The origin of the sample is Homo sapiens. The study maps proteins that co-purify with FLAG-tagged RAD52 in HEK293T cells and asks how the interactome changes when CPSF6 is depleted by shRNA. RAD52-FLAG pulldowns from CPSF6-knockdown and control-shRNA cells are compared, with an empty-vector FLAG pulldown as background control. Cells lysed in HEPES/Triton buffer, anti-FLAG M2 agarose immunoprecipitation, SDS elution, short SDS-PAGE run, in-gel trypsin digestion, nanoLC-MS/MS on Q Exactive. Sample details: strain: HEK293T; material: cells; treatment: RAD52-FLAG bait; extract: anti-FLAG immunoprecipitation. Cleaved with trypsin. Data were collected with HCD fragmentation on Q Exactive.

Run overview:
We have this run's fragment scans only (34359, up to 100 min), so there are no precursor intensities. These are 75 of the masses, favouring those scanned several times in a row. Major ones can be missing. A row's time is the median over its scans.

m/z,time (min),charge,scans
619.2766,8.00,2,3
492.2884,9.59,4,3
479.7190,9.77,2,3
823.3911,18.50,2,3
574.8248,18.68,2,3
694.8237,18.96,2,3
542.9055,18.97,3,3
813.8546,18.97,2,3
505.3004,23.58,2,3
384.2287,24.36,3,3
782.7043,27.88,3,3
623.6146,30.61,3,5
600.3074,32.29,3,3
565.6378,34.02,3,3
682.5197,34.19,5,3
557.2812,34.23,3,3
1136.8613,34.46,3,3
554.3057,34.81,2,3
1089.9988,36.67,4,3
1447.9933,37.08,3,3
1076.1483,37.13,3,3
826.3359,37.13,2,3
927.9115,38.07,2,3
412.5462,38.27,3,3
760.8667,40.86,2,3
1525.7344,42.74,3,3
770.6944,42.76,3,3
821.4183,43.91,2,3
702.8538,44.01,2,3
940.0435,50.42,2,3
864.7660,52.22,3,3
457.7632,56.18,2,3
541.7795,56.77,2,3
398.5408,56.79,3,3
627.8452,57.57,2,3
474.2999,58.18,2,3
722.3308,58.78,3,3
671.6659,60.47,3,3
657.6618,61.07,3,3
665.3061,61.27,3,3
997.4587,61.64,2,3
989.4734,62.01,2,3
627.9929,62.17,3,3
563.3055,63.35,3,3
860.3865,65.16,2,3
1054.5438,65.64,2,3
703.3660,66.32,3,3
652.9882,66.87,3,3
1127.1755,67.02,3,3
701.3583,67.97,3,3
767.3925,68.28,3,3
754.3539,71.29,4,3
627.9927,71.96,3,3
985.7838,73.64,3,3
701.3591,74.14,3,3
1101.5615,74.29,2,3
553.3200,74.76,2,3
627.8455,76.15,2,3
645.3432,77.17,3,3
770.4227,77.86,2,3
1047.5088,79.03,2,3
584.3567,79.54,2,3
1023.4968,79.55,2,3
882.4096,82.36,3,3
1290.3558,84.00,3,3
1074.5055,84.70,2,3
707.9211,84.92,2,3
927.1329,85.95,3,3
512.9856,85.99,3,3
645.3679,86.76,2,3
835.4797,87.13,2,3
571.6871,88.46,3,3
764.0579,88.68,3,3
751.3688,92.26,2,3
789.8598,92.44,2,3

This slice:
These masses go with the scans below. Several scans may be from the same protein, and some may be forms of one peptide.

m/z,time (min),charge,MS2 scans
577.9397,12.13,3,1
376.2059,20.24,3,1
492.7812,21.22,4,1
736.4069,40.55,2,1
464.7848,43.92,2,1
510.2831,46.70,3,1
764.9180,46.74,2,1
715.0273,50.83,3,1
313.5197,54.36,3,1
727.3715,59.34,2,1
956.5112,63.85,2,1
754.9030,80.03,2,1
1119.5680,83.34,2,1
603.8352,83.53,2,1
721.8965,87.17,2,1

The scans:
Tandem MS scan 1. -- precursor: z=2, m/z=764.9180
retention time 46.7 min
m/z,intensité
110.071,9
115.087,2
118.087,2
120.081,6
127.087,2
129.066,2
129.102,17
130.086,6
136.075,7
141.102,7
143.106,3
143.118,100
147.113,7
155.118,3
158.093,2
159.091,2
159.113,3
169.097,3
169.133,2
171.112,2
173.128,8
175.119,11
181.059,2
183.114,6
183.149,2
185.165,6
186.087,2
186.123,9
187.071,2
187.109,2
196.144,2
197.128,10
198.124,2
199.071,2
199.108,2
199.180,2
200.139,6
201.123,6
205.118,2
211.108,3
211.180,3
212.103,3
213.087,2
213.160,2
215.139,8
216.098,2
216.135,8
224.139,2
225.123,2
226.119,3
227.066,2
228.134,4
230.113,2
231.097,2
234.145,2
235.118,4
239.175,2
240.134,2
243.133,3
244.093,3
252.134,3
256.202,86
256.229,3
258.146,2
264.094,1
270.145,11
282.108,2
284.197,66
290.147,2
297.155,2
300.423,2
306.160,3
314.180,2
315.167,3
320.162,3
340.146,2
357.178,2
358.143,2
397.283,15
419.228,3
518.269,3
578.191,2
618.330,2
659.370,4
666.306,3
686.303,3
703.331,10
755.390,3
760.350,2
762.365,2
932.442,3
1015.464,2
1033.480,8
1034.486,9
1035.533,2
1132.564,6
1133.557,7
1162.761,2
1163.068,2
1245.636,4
Explained peaks:
y1 +R	175.119
y2 +M	306.160
y5 +PHY	703.331
y7 +QT	932.442
y8 +T	1033.480
y9 +V	1132.564
y10 +I	1245.636
b1 +(cam)-I	171.112
b2 +L	284.197
b3 +I	397.283
y1-NH3	158.093
y5-NH3	686.303
y8-H2O	1015.464
a1	143.118
a2	256.202
internal VT-CO	173.128
internal VT-H2O	183.114
internal IV-CO	185.165
internal TP	199.108
internal VT	201.123
internal TQ-H2O	212.103
internal IV	213.160
internal TQ	230.113
internal PH	235.118
imm(H)	110.071
imm(Y)	136.075
y8 isotope	1034.486
Best candidate: (cam)-ILIVTQTPHYMR (prob. 0.85)
Protein: La-related protein 1 (LARP1, Q6PKG0)

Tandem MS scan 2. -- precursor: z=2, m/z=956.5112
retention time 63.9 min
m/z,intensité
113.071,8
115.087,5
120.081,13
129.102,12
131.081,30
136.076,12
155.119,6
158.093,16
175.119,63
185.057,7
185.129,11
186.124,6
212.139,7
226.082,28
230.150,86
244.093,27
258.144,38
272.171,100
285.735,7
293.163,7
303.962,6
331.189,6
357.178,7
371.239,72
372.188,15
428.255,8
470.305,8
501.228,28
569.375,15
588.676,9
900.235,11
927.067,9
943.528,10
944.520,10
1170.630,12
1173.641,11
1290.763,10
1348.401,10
Explained peaks:
y1 +R	175.119
y2 +P	272.171
y3 +V	371.239
y4 +V	470.305
y5 +V	569.375
y9	943.528
y11 +NL	1170.630
b2 +(cam)-TV	258.144
b3 +N	372.188
b4 +E	501.228
y1-NH3	158.093
a1	131.081
a2	230.150
internal NE-H2O	226.082
internal NE	244.093
internal NEL	357.178
Best candidate: (cam)-TVNELQNLSSAEVVVPR (prob. 0.70)
Protein: Insulin-like growth factor 2 mRNA-binding protein 3 (IGF2BP3, O00425), if the peptide is right

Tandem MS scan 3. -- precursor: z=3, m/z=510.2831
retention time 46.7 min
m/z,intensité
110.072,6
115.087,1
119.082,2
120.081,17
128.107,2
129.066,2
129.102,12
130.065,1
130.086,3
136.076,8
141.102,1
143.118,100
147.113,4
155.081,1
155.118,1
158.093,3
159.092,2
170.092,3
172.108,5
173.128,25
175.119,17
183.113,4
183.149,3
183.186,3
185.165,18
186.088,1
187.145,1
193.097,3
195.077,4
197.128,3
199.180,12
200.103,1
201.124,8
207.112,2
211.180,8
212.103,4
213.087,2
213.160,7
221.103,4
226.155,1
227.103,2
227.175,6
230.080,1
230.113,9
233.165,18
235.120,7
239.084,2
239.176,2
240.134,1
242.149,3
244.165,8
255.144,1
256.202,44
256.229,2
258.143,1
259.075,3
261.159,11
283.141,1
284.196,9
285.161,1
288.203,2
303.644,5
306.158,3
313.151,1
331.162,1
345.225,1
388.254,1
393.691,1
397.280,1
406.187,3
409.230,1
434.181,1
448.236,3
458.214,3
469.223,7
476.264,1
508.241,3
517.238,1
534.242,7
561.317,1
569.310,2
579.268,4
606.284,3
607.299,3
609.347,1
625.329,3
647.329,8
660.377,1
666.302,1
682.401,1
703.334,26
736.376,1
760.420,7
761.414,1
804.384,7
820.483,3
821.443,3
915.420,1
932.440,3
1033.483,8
Same neutral mass as scan 1, in a different charge state and at about the same time. Shared peaks include scan 1's b2, b3, y1, y2, y5, y7 and y8.
Explained peaks:
y1 +R	175.119
y2 +M	306.158
y3 +Y	469.223
y4 +H	606.284
y4++	303.644
y5 +P	703.334
y6 +T	804.384
y7 +Q	932.440
y8 +T	1033.483
b2 +(cam)-IL	284.196
b3 +I	397.280
y1-NH3	158.093
y6-H2O++	393.691
y7-NH3	915.420
y7-NH3++	458.214
y8-H2O++	508.241
a1	143.118
a2	256.202
internal VT-CO	173.128
internal VT-H2O	183.113
internal IV-CO	185.165
internal LI-CO	199.180
internal VT	201.124
internal TQ-H2O	212.103
internal IV	213.160
internal LI	227.175
internal TQ	230.113
internal PH	235.120
internal TQT-H2O	313.151
internal TQT	331.162
imm(H)	110.072
imm(Y)	136.076
Best candidate: (cam)-ILIVTQTPHYMR (prob. 0.70)
Protein: La-related protein 1 (LARP1, Q6PKG0), if the peptide is right

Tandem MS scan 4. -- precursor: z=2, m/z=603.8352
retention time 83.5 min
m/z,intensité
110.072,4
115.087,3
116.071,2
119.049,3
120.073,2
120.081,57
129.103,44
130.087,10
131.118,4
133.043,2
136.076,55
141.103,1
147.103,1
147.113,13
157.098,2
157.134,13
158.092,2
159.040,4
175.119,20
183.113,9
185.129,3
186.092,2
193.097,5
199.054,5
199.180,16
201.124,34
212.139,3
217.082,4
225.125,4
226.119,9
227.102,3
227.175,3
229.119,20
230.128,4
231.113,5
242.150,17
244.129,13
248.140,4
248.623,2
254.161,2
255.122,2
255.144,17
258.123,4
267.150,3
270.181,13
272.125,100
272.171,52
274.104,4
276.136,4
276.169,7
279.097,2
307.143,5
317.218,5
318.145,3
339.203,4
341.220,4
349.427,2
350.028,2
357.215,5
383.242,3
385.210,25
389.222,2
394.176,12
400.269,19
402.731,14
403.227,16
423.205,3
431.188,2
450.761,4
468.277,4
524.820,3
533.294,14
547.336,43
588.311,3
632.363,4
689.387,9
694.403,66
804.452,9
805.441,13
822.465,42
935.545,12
Explained peaks:
y1 +R	175.119
y2 +P	272.171
y3 +K	400.269
y4 +F	547.336
y5 +F	694.403
y6 +Q	822.465
y7 +L	935.545
y7++	468.277
y8++ +L	524.820
b1 +(carb)-D	159.040
b2 +L	272.125
b3 +L	385.210
y1-NH3	158.092
y2-H2O	254.161
y2-NH3	255.144
y3-NH3	383.242
y6-NH3	805.441
y6-NH3++	403.227
a2	244.129
a3	357.215
internal LL-CO	199.180
internal LL	227.175
internal LQ	242.150
internal QF-CO	248.140
internal QF	276.136
internal FK	276.169
internal LQF	389.222
internal QFF	423.205
imm(F)	120.081
Best candidate: (carb)-DLLQFFKPR (prob. 0.90)
Protein: Ubiquitin carboxyl-terminal hydrolase 7 (USP7, Q93009)

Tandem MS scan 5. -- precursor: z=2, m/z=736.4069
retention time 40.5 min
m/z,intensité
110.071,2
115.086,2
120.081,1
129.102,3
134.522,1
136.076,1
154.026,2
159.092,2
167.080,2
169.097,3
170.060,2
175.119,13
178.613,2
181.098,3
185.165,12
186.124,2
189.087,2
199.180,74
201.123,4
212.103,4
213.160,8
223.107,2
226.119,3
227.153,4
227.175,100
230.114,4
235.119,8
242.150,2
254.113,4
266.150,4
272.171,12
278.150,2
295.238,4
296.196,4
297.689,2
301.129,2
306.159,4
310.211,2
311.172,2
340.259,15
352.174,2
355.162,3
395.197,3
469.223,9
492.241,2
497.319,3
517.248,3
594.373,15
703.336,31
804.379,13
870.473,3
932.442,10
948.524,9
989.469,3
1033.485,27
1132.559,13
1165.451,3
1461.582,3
Against scan 1, this peptide measures about 57.02 Da lighter. The peaks in common include scan 1's y1, y2, y5, y7, y8 and y9. Shifted by that mass: scan 1's b2 to 227.175, b3 to 340.259.
Explained peaks:
y1 +R	175.119
y2 +M	306.159
y3 +Y	469.223
y5 +PH	703.336
y6 +T	804.379
y7 +Q	932.442
y8 +T	1033.485
y8++	517.248
y9 +V	1132.559
b2 +IL	227.175
b3 +I	340.259
a2	199.180
internal IV-CO	185.165
internal VT	201.123
internal TQ-H2O	212.103
internal IV	213.160
internal TQ	230.114
internal PH	235.119
internal HY	301.129
imm(H)	110.071
imm(Y)	136.076
Best candidate: ILIVTQTPHYMR (prob. 0.99)
Protein: La-related protein 1 (LARP1, Q6PKG0)

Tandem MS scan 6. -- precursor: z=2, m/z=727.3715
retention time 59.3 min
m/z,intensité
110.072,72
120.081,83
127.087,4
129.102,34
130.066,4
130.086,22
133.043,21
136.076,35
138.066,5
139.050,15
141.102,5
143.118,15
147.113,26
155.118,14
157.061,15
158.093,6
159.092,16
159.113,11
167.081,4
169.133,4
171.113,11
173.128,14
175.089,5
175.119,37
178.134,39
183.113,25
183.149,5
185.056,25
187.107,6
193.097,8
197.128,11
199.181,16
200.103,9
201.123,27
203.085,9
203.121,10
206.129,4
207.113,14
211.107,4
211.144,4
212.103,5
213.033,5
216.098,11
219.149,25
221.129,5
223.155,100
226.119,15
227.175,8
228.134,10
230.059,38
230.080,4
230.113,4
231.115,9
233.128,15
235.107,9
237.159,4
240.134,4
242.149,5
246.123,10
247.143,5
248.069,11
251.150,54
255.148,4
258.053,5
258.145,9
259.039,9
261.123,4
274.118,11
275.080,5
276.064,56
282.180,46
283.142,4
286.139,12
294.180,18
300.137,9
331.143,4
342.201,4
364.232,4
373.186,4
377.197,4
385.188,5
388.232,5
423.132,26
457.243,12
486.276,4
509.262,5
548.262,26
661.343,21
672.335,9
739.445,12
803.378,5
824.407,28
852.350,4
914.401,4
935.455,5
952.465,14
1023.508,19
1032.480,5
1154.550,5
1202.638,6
Explained peaks:
y1 +R	175.119
y3 +NV	388.232
y4 +C(cam)	548.262
y5 +L	661.343
y6 +Y	824.407
y7 +Q	952.465
y8 +A	1023.508
y9 +M	1154.550
b2 +LS	201.123
y1-NH3	158.093
b2-H2O	183.113
b3-H2O	282.180
a2	173.128
internal MAQ	331.143
imm(C(cam))	133.043
imm(Y)	136.076
Best candidate: LSVMAQYLC(cam)NVR (prob. 0.99)
Protein: Dimethyladenosine transferase 1, mitochondrial (TFB1M, Q8WVM0)
Probably mixed in: C(cam)DFTQMSQYFK (2+, m/z 727.81): y1 147.113, b2 276.064, y2 294.180, b3 423.132, y3 457.243, y5 672.335, y6 803.378, y8 1032.480

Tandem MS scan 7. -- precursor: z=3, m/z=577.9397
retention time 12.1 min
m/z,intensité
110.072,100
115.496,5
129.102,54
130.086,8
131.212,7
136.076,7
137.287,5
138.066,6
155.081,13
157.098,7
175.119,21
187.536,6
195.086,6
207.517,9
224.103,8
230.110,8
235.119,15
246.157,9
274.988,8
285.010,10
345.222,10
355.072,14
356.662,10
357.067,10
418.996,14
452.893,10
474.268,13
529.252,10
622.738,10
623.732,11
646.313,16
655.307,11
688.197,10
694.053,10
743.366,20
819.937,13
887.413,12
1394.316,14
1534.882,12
Explained peaks:
y1 +R	175.119
y2 +A	246.157
y3 +V	345.222
y4 +E	474.268
y6 +GD	646.313
y7 +P	743.366
y9 +SG	887.413
b2 +HP	235.119
b4++ +SH	230.110
internal GP	155.081
imm(H)	110.072
Best candidate: HPSHSTTPSGPGDEVAR (prob. 0.99)
Protein: Arfaptin-2 (ARFIP2, P53365)

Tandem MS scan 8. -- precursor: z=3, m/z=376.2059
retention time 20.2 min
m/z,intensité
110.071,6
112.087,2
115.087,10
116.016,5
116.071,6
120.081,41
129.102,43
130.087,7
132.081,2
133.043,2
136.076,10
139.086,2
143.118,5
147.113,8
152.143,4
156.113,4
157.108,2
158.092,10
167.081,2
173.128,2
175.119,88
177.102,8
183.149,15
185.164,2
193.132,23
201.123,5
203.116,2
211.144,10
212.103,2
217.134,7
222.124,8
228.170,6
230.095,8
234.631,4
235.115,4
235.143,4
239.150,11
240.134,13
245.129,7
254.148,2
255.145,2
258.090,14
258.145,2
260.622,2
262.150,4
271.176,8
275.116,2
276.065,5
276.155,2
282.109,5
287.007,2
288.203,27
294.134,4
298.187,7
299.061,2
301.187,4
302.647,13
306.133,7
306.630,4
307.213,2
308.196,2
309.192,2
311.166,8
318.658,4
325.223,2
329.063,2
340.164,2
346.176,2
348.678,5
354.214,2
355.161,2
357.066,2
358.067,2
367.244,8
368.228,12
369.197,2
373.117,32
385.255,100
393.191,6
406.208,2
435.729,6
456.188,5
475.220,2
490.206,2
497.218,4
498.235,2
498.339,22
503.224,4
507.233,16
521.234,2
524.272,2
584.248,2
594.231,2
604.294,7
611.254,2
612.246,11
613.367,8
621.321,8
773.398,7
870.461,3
Explained peaks:
y1 +R	175.119
y2 +L	288.203
y3 +P	385.255
y3++	193.132
y4 +L	498.339
y5 +D	613.367
y6 +C(cam)	773.398
y7++ +P	435.729
b3 +QKP	354.214
y1-H2O	157.108
y1-NH3	158.092
y2-NH3	271.176
y3-H2O	367.244
y3-NH3	368.228
b2-H2O	239.150
b2-NH3	240.134
b2-H2O++	120.081
b4-NH3	497.218
b5-H2O	611.254
b5-NH3	612.246
b5-H2O++	306.133
internal LP-CO	183.149
internal LP	211.144
internal PC(cam)-CO	230.095
internal PC(cam)	258.090
internal C(cam)D	276.065
internal PC(cam)D	373.117
imm(R-NH3)	112.087
imm(C(cam))	133.043
Best candidate: QKPC(cam)DLPLR (prob. 0.99)
Protein: Insulin-like growth factor 2 mRNA-binding protein 3 (IGF2BP3, O00425)

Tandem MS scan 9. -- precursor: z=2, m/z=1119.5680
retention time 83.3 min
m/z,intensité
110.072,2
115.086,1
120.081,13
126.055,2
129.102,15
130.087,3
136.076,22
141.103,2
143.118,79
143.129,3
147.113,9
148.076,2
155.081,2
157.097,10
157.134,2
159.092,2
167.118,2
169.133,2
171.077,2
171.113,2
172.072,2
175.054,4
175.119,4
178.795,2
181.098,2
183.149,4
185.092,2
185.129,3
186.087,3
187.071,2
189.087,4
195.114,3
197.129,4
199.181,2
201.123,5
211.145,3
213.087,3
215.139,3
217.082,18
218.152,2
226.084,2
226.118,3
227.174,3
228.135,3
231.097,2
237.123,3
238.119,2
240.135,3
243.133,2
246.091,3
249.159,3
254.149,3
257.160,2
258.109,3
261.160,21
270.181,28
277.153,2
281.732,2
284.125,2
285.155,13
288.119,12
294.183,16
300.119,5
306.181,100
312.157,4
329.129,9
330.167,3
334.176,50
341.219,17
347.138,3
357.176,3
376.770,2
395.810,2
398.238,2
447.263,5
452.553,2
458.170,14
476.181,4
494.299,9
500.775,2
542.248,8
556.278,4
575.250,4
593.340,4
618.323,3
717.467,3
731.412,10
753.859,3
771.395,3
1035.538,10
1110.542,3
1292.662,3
Explained peaks:
y1 +K	147.113
y2 +F	294.183
y4 +SI	494.299
y9	1035.538
b1 +(cam)-L	171.113
b2 +Y	334.176
b3 +I	447.263
b5 +GN	618.323
b6 +L	731.412
y1-H2O	129.102
y1-NH3	130.087
y2-NH3	277.153
a1	143.118
a2	306.181
internal PS-CO	157.097
internal GN	172.072
internal PS	185.092
internal NA	186.087
internal SE-CO	189.087
internal LS	201.123
internal LE-CO	215.139
internal SE	217.082
internal NL	228.135
internal AAP	240.135
internal LE	243.133
internal IF	261.160
internal IGN	285.155
internal PSD	300.119
internal LSE-H2O	312.157
internal LSE	330.167
internal IGNL	398.238
internal PSDLE	542.248
imm(F)	120.081
imm(Y)	136.076
Best candidate: (cam)-LYIGNLSENAAPSDLESIFK (prob. 0.40)
Protein: Insulin-like growth factor 2 mRNA-binding protein 3 (IGF2BP3, O00425), if the peptide is right

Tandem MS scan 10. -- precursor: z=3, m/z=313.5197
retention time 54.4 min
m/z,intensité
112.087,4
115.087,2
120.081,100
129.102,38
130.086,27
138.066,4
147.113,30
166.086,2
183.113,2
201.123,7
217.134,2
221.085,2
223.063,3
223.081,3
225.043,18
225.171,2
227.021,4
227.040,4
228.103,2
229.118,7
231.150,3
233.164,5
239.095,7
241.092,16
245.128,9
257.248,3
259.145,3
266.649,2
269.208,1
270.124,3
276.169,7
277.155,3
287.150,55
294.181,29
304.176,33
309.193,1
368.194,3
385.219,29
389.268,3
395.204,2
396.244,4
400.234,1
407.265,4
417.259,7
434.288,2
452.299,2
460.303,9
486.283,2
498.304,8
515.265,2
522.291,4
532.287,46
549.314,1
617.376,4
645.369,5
Explained peaks:
y1 +K	147.113
y2 +F	294.181
y3 +I	407.265
y4 +D	522.291
y6++ +RL	396.244
b2 +FR	304.176
b3 +L	417.259
b4 +D	532.287
b4++	266.649
b5 +I	645.369
y1-H2O	129.102
y1-NH3	130.086
y2-H2O	276.169
y2-NH3	277.155
b2-NH3	287.150
b3-NH3	400.234
b4-NH3	515.265
a3	389.268
a5	617.376
internal LD-CO	201.123
internal LD	229.118
internal RLD	385.219
internal RLDI	498.304
imm(R-NH3)	112.087
imm(F)	120.081
Best candidate: FRLDIFK (prob. 0.99)
Protein: La-related protein 1 (LARP1, Q6PKG0)

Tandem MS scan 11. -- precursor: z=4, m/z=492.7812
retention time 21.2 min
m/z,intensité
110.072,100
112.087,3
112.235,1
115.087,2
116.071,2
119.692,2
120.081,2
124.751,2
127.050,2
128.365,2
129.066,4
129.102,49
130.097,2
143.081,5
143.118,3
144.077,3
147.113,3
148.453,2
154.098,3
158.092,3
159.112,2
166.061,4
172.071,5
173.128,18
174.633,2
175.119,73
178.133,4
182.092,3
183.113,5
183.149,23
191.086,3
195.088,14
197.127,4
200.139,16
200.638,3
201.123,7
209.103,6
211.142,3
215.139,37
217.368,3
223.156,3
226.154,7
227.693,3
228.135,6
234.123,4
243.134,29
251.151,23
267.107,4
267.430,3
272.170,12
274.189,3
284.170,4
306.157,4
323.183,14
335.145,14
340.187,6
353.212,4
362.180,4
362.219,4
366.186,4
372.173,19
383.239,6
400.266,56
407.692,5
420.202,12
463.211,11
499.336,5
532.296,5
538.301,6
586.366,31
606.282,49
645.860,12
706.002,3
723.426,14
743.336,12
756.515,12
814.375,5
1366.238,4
Explained peaks:
y1 +R	175.119
y3 +PK	400.266
y3++	200.638
y4 +V	499.336
y5 +S	586.366
y6 +H	723.426
y6++	362.219
y11++	645.860
y14+++ +HGK	538.301
b2 +IE	243.134
y1-NH3	158.092
y3-NH3	383.239
y6-H2O++	353.212
a2	215.139
internal PI-CO	183.149
internal HG	195.088
internal VP	197.127
internal PI	211.142
internal LH-CO	223.156
internal KP	226.154
internal LH	251.151
internal EH	267.107
internal HGK	323.183
internal PIE	340.187
imm(H)	110.072
imm(R-NH3)	112.087
Best candidate: IELHGKPIEVEHSVPKR (prob. 0.99)
Protein: Insulin-like growth factor 2 mRNA-binding protein 3 (IGF2BP3, O00425)

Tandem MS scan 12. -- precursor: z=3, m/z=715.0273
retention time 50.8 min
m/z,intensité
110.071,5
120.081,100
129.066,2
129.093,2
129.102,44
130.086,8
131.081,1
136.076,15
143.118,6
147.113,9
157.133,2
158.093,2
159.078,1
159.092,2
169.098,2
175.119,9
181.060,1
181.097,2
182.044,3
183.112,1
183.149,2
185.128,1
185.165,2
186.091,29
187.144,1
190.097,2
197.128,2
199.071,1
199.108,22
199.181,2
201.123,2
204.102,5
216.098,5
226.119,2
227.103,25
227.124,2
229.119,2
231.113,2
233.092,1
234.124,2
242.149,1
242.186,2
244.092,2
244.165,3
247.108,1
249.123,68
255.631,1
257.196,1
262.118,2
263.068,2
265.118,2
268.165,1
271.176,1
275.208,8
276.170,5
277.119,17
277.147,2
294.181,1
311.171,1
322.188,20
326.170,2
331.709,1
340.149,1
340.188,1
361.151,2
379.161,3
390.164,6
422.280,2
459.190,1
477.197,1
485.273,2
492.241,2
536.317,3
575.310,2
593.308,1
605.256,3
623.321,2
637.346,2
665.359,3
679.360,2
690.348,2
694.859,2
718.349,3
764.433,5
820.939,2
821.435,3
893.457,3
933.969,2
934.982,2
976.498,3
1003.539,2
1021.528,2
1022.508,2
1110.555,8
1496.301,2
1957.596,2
Explained peaks:
y1 +K	147.113
y2 +K	275.208
y3 +F	422.280
y4 +N	536.317
y5 +E	665.359
y6 +V	764.433
y7 +E	893.457
y8 +Q	1021.528
y9++ +K	575.310
y13++	820.939
y15++ +PE	933.969
b2 +FE	277.119
y1-H2O	129.102
y1-NH3	130.086
y2-H2O	257.196
y8-H2O	1003.539
a2	249.123
internal EP-CO	199.108
internal EV-CO	201.123
internal SQ	216.098
internal EP	227.103
internal EV	229.119
internal NF-CO	234.124
internal QI	242.149
internal IK	242.186
internal EN	244.092
internal NF	262.118
internal FK	276.170
internal YSQ-H2O	361.151
internal YSQ	379.161
internal PEY	390.164
internal PEYS	477.197
internal KQEV	485.273
internal YSQI	492.241
internal PEYSQ	605.256
imm(F)	120.081
imm(Y)	136.076
y13++ isotope	821.435
Best candidate: FEPEYSQIKQEVENFKK (prob. 0.99)
Protein: La-related protein 1 (LARP1, Q6PKG0)

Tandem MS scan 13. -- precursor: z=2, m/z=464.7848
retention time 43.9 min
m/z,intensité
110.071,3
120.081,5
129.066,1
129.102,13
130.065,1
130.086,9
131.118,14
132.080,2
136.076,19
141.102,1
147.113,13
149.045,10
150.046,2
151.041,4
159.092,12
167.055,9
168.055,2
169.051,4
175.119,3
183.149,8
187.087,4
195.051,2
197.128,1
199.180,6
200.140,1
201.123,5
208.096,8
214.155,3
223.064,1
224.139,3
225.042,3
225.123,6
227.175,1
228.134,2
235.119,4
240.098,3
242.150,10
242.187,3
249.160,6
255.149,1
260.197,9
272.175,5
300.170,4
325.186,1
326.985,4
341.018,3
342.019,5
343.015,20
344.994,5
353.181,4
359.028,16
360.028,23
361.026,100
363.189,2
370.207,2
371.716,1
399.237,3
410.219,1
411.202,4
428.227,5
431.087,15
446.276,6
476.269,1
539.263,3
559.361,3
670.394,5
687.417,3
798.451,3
Explained peaks:
y1 +K	147.113
y2 +L	260.197
y3 +W	446.276
y4 +L	559.361
y5 +Q	687.417
b2 +LQ	242.150
b3 +Q	370.207
y1-H2O	129.102
y1-NH3	130.086
y2-H2O	242.187
y5-NH3	670.394
y6-NH3	798.451
b2-H2O	224.139
b2-NH3	225.123
b3-NH3	353.181
a2	214.155
imm(W)	159.092
Best candidate: LQQLWLK (prob. 0.85)
Protein: Homeobox protein SIX1 (SIX1, Q15475) (or a close relative)

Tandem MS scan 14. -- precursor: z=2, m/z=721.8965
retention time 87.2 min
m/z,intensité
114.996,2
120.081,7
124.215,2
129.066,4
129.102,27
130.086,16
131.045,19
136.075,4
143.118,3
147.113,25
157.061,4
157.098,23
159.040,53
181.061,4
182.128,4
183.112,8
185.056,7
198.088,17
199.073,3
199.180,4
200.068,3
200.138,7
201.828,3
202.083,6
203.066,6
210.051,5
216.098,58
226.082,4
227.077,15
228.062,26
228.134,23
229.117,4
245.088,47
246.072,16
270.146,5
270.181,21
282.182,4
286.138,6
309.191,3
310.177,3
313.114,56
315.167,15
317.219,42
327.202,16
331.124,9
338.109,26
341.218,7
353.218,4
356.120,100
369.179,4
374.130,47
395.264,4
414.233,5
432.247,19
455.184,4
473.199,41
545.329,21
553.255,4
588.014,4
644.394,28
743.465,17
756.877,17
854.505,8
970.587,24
Explained peaks:
y1 +K	147.113
y3 +GL	317.219
y4 +D	432.247
y5 +L	545.329
y6 +V	644.394
y7 +V	743.465
y9 +VQ	970.587
b1 +(carb)-D	159.040
b2 +S	246.072
b3 +Q	374.130
b4 +V	473.199
y1-H2O	129.102
y1-NH3	130.086
y4-H2O	414.233
y8-NH3	854.505
b2-H2O	228.062
b3-H2O	356.120
b4-H2O	455.184
a1	131.045
internal SQ-H2O	198.088
internal QV-CO	200.138
internal SQ	216.098
internal QV	228.134
internal LD	229.117
internal LDG	286.138
internal SQV	315.167
internal QVV	327.202
Best candidate: (carb)-DSQVVQVVLDGLK (prob. 0.90)
Protein: Importin subunit alpha-4 (KPNA3, O00505)

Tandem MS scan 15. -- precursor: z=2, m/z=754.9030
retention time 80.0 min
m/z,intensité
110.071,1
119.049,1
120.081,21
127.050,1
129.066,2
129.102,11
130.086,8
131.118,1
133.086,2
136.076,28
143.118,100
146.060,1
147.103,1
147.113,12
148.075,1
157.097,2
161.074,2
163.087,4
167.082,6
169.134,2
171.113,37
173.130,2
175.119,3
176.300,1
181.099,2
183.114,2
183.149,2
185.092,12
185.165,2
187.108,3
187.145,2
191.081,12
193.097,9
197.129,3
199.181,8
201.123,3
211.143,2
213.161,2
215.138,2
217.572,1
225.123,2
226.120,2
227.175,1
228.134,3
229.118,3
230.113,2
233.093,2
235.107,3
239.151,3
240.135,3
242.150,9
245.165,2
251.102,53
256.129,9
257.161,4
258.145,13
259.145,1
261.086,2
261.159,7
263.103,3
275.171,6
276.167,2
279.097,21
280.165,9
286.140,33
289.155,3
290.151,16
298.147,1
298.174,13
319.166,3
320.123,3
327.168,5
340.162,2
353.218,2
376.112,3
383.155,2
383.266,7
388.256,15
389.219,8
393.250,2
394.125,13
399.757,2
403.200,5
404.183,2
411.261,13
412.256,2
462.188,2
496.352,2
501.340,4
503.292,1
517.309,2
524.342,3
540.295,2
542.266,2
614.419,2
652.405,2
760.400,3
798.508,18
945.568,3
Explained peaks:
y1 +K	147.113
y2 +Q	275.171
y3 +L	388.256
y4 +I	501.340
y5 +L	614.419
y7 +PS	798.508
y7++	399.757
y8 +F	945.568
b2 +GI	171.113
b3 +D	286.140
y1-H2O	129.102
y1-NH3	130.086
y2-H2O	257.161
a2	143.118
a3	258.145
internal PS-CO	157.097
internal PS-H2O	167.082
internal SL-CO	173.130
internal SL-H2O	183.114
internal PS	185.092
internal LI-CO	199.181
internal SL	201.123
internal LI	227.175
internal ID	229.118
internal DF-CO	235.107
internal LQ	242.150
internal DY-CO	251.102
internal DF	263.103
internal DY	279.097
internal PSL-H2O	280.165
internal PSL	298.174
internal DYD	394.125
internal PSLI	411.261
internal PSLIL	524.342
internal PSLILQ	652.405
imm(F)	120.081
imm(Y)	136.076
Best candidate: GIDYDFPSLILQK (prob. 0.99)
Protein: MKI67 FHA domain-interacting nucleolar phosphoprotein (NIFK, Q9BYG3)

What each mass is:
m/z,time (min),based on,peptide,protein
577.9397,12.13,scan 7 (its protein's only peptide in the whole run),HPSHSTTPSGPGDEVAR,ARFIP2 (rests on one peptide)
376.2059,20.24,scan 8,QKPC(cam)DLPLR,IGF2BP3
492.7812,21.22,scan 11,IELHGKPIEVEHSVPKR,IGF2BP3
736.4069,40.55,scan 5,ILIVTQTPHYMR,LARP1
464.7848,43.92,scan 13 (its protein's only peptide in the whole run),LQQLWLK,SIX1 (or a close relative) (rests on one peptide)
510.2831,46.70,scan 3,(cam)-ILIVTQTPHYMR (uncertain),"LARP1, if the peptide is right"
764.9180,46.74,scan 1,(cam)-ILIVTQTPHYMR,LARP1
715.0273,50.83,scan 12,FEPEYSQIKQEVENFKK,LARP1
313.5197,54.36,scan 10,FRLDIFK,LARP1
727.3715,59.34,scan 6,LSVMAQYLC(cam)NVR,TFB1M
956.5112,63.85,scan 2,(cam)-TVNELQNLSSAEVVVPR (uncertain),"IGF2BP3, if the peptide is right"
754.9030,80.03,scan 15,GIDYDFPSLILQK,NIFK
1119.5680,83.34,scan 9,(cam)-LYIGNLSENAAPSDLESIFK (only a guess),"IGF2BP3, if the peptide is right"
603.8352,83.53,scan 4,(carb)-DLLQFFKPR,USP7
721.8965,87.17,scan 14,(carb)-DSQVVQVVLDGLK,KPNA3

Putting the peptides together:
- Scans 1, 5, 10 and 12: 3 peptides of La-related protein 1 (LARP1, Q6PKG0). These scans cover residues 643-654, 695-711 and 966-972 of its 1096 residues. Scan 3 may belong here too.
- Scans 8 and 11: 2 peptides of Insulin-like growth factor 2 mRNA-binding protein 3 (IGF2BP3, O00425). These scans cover residues 61-77 and 191-199 of its 579 residues. Scans 2 and 9 may belong here too.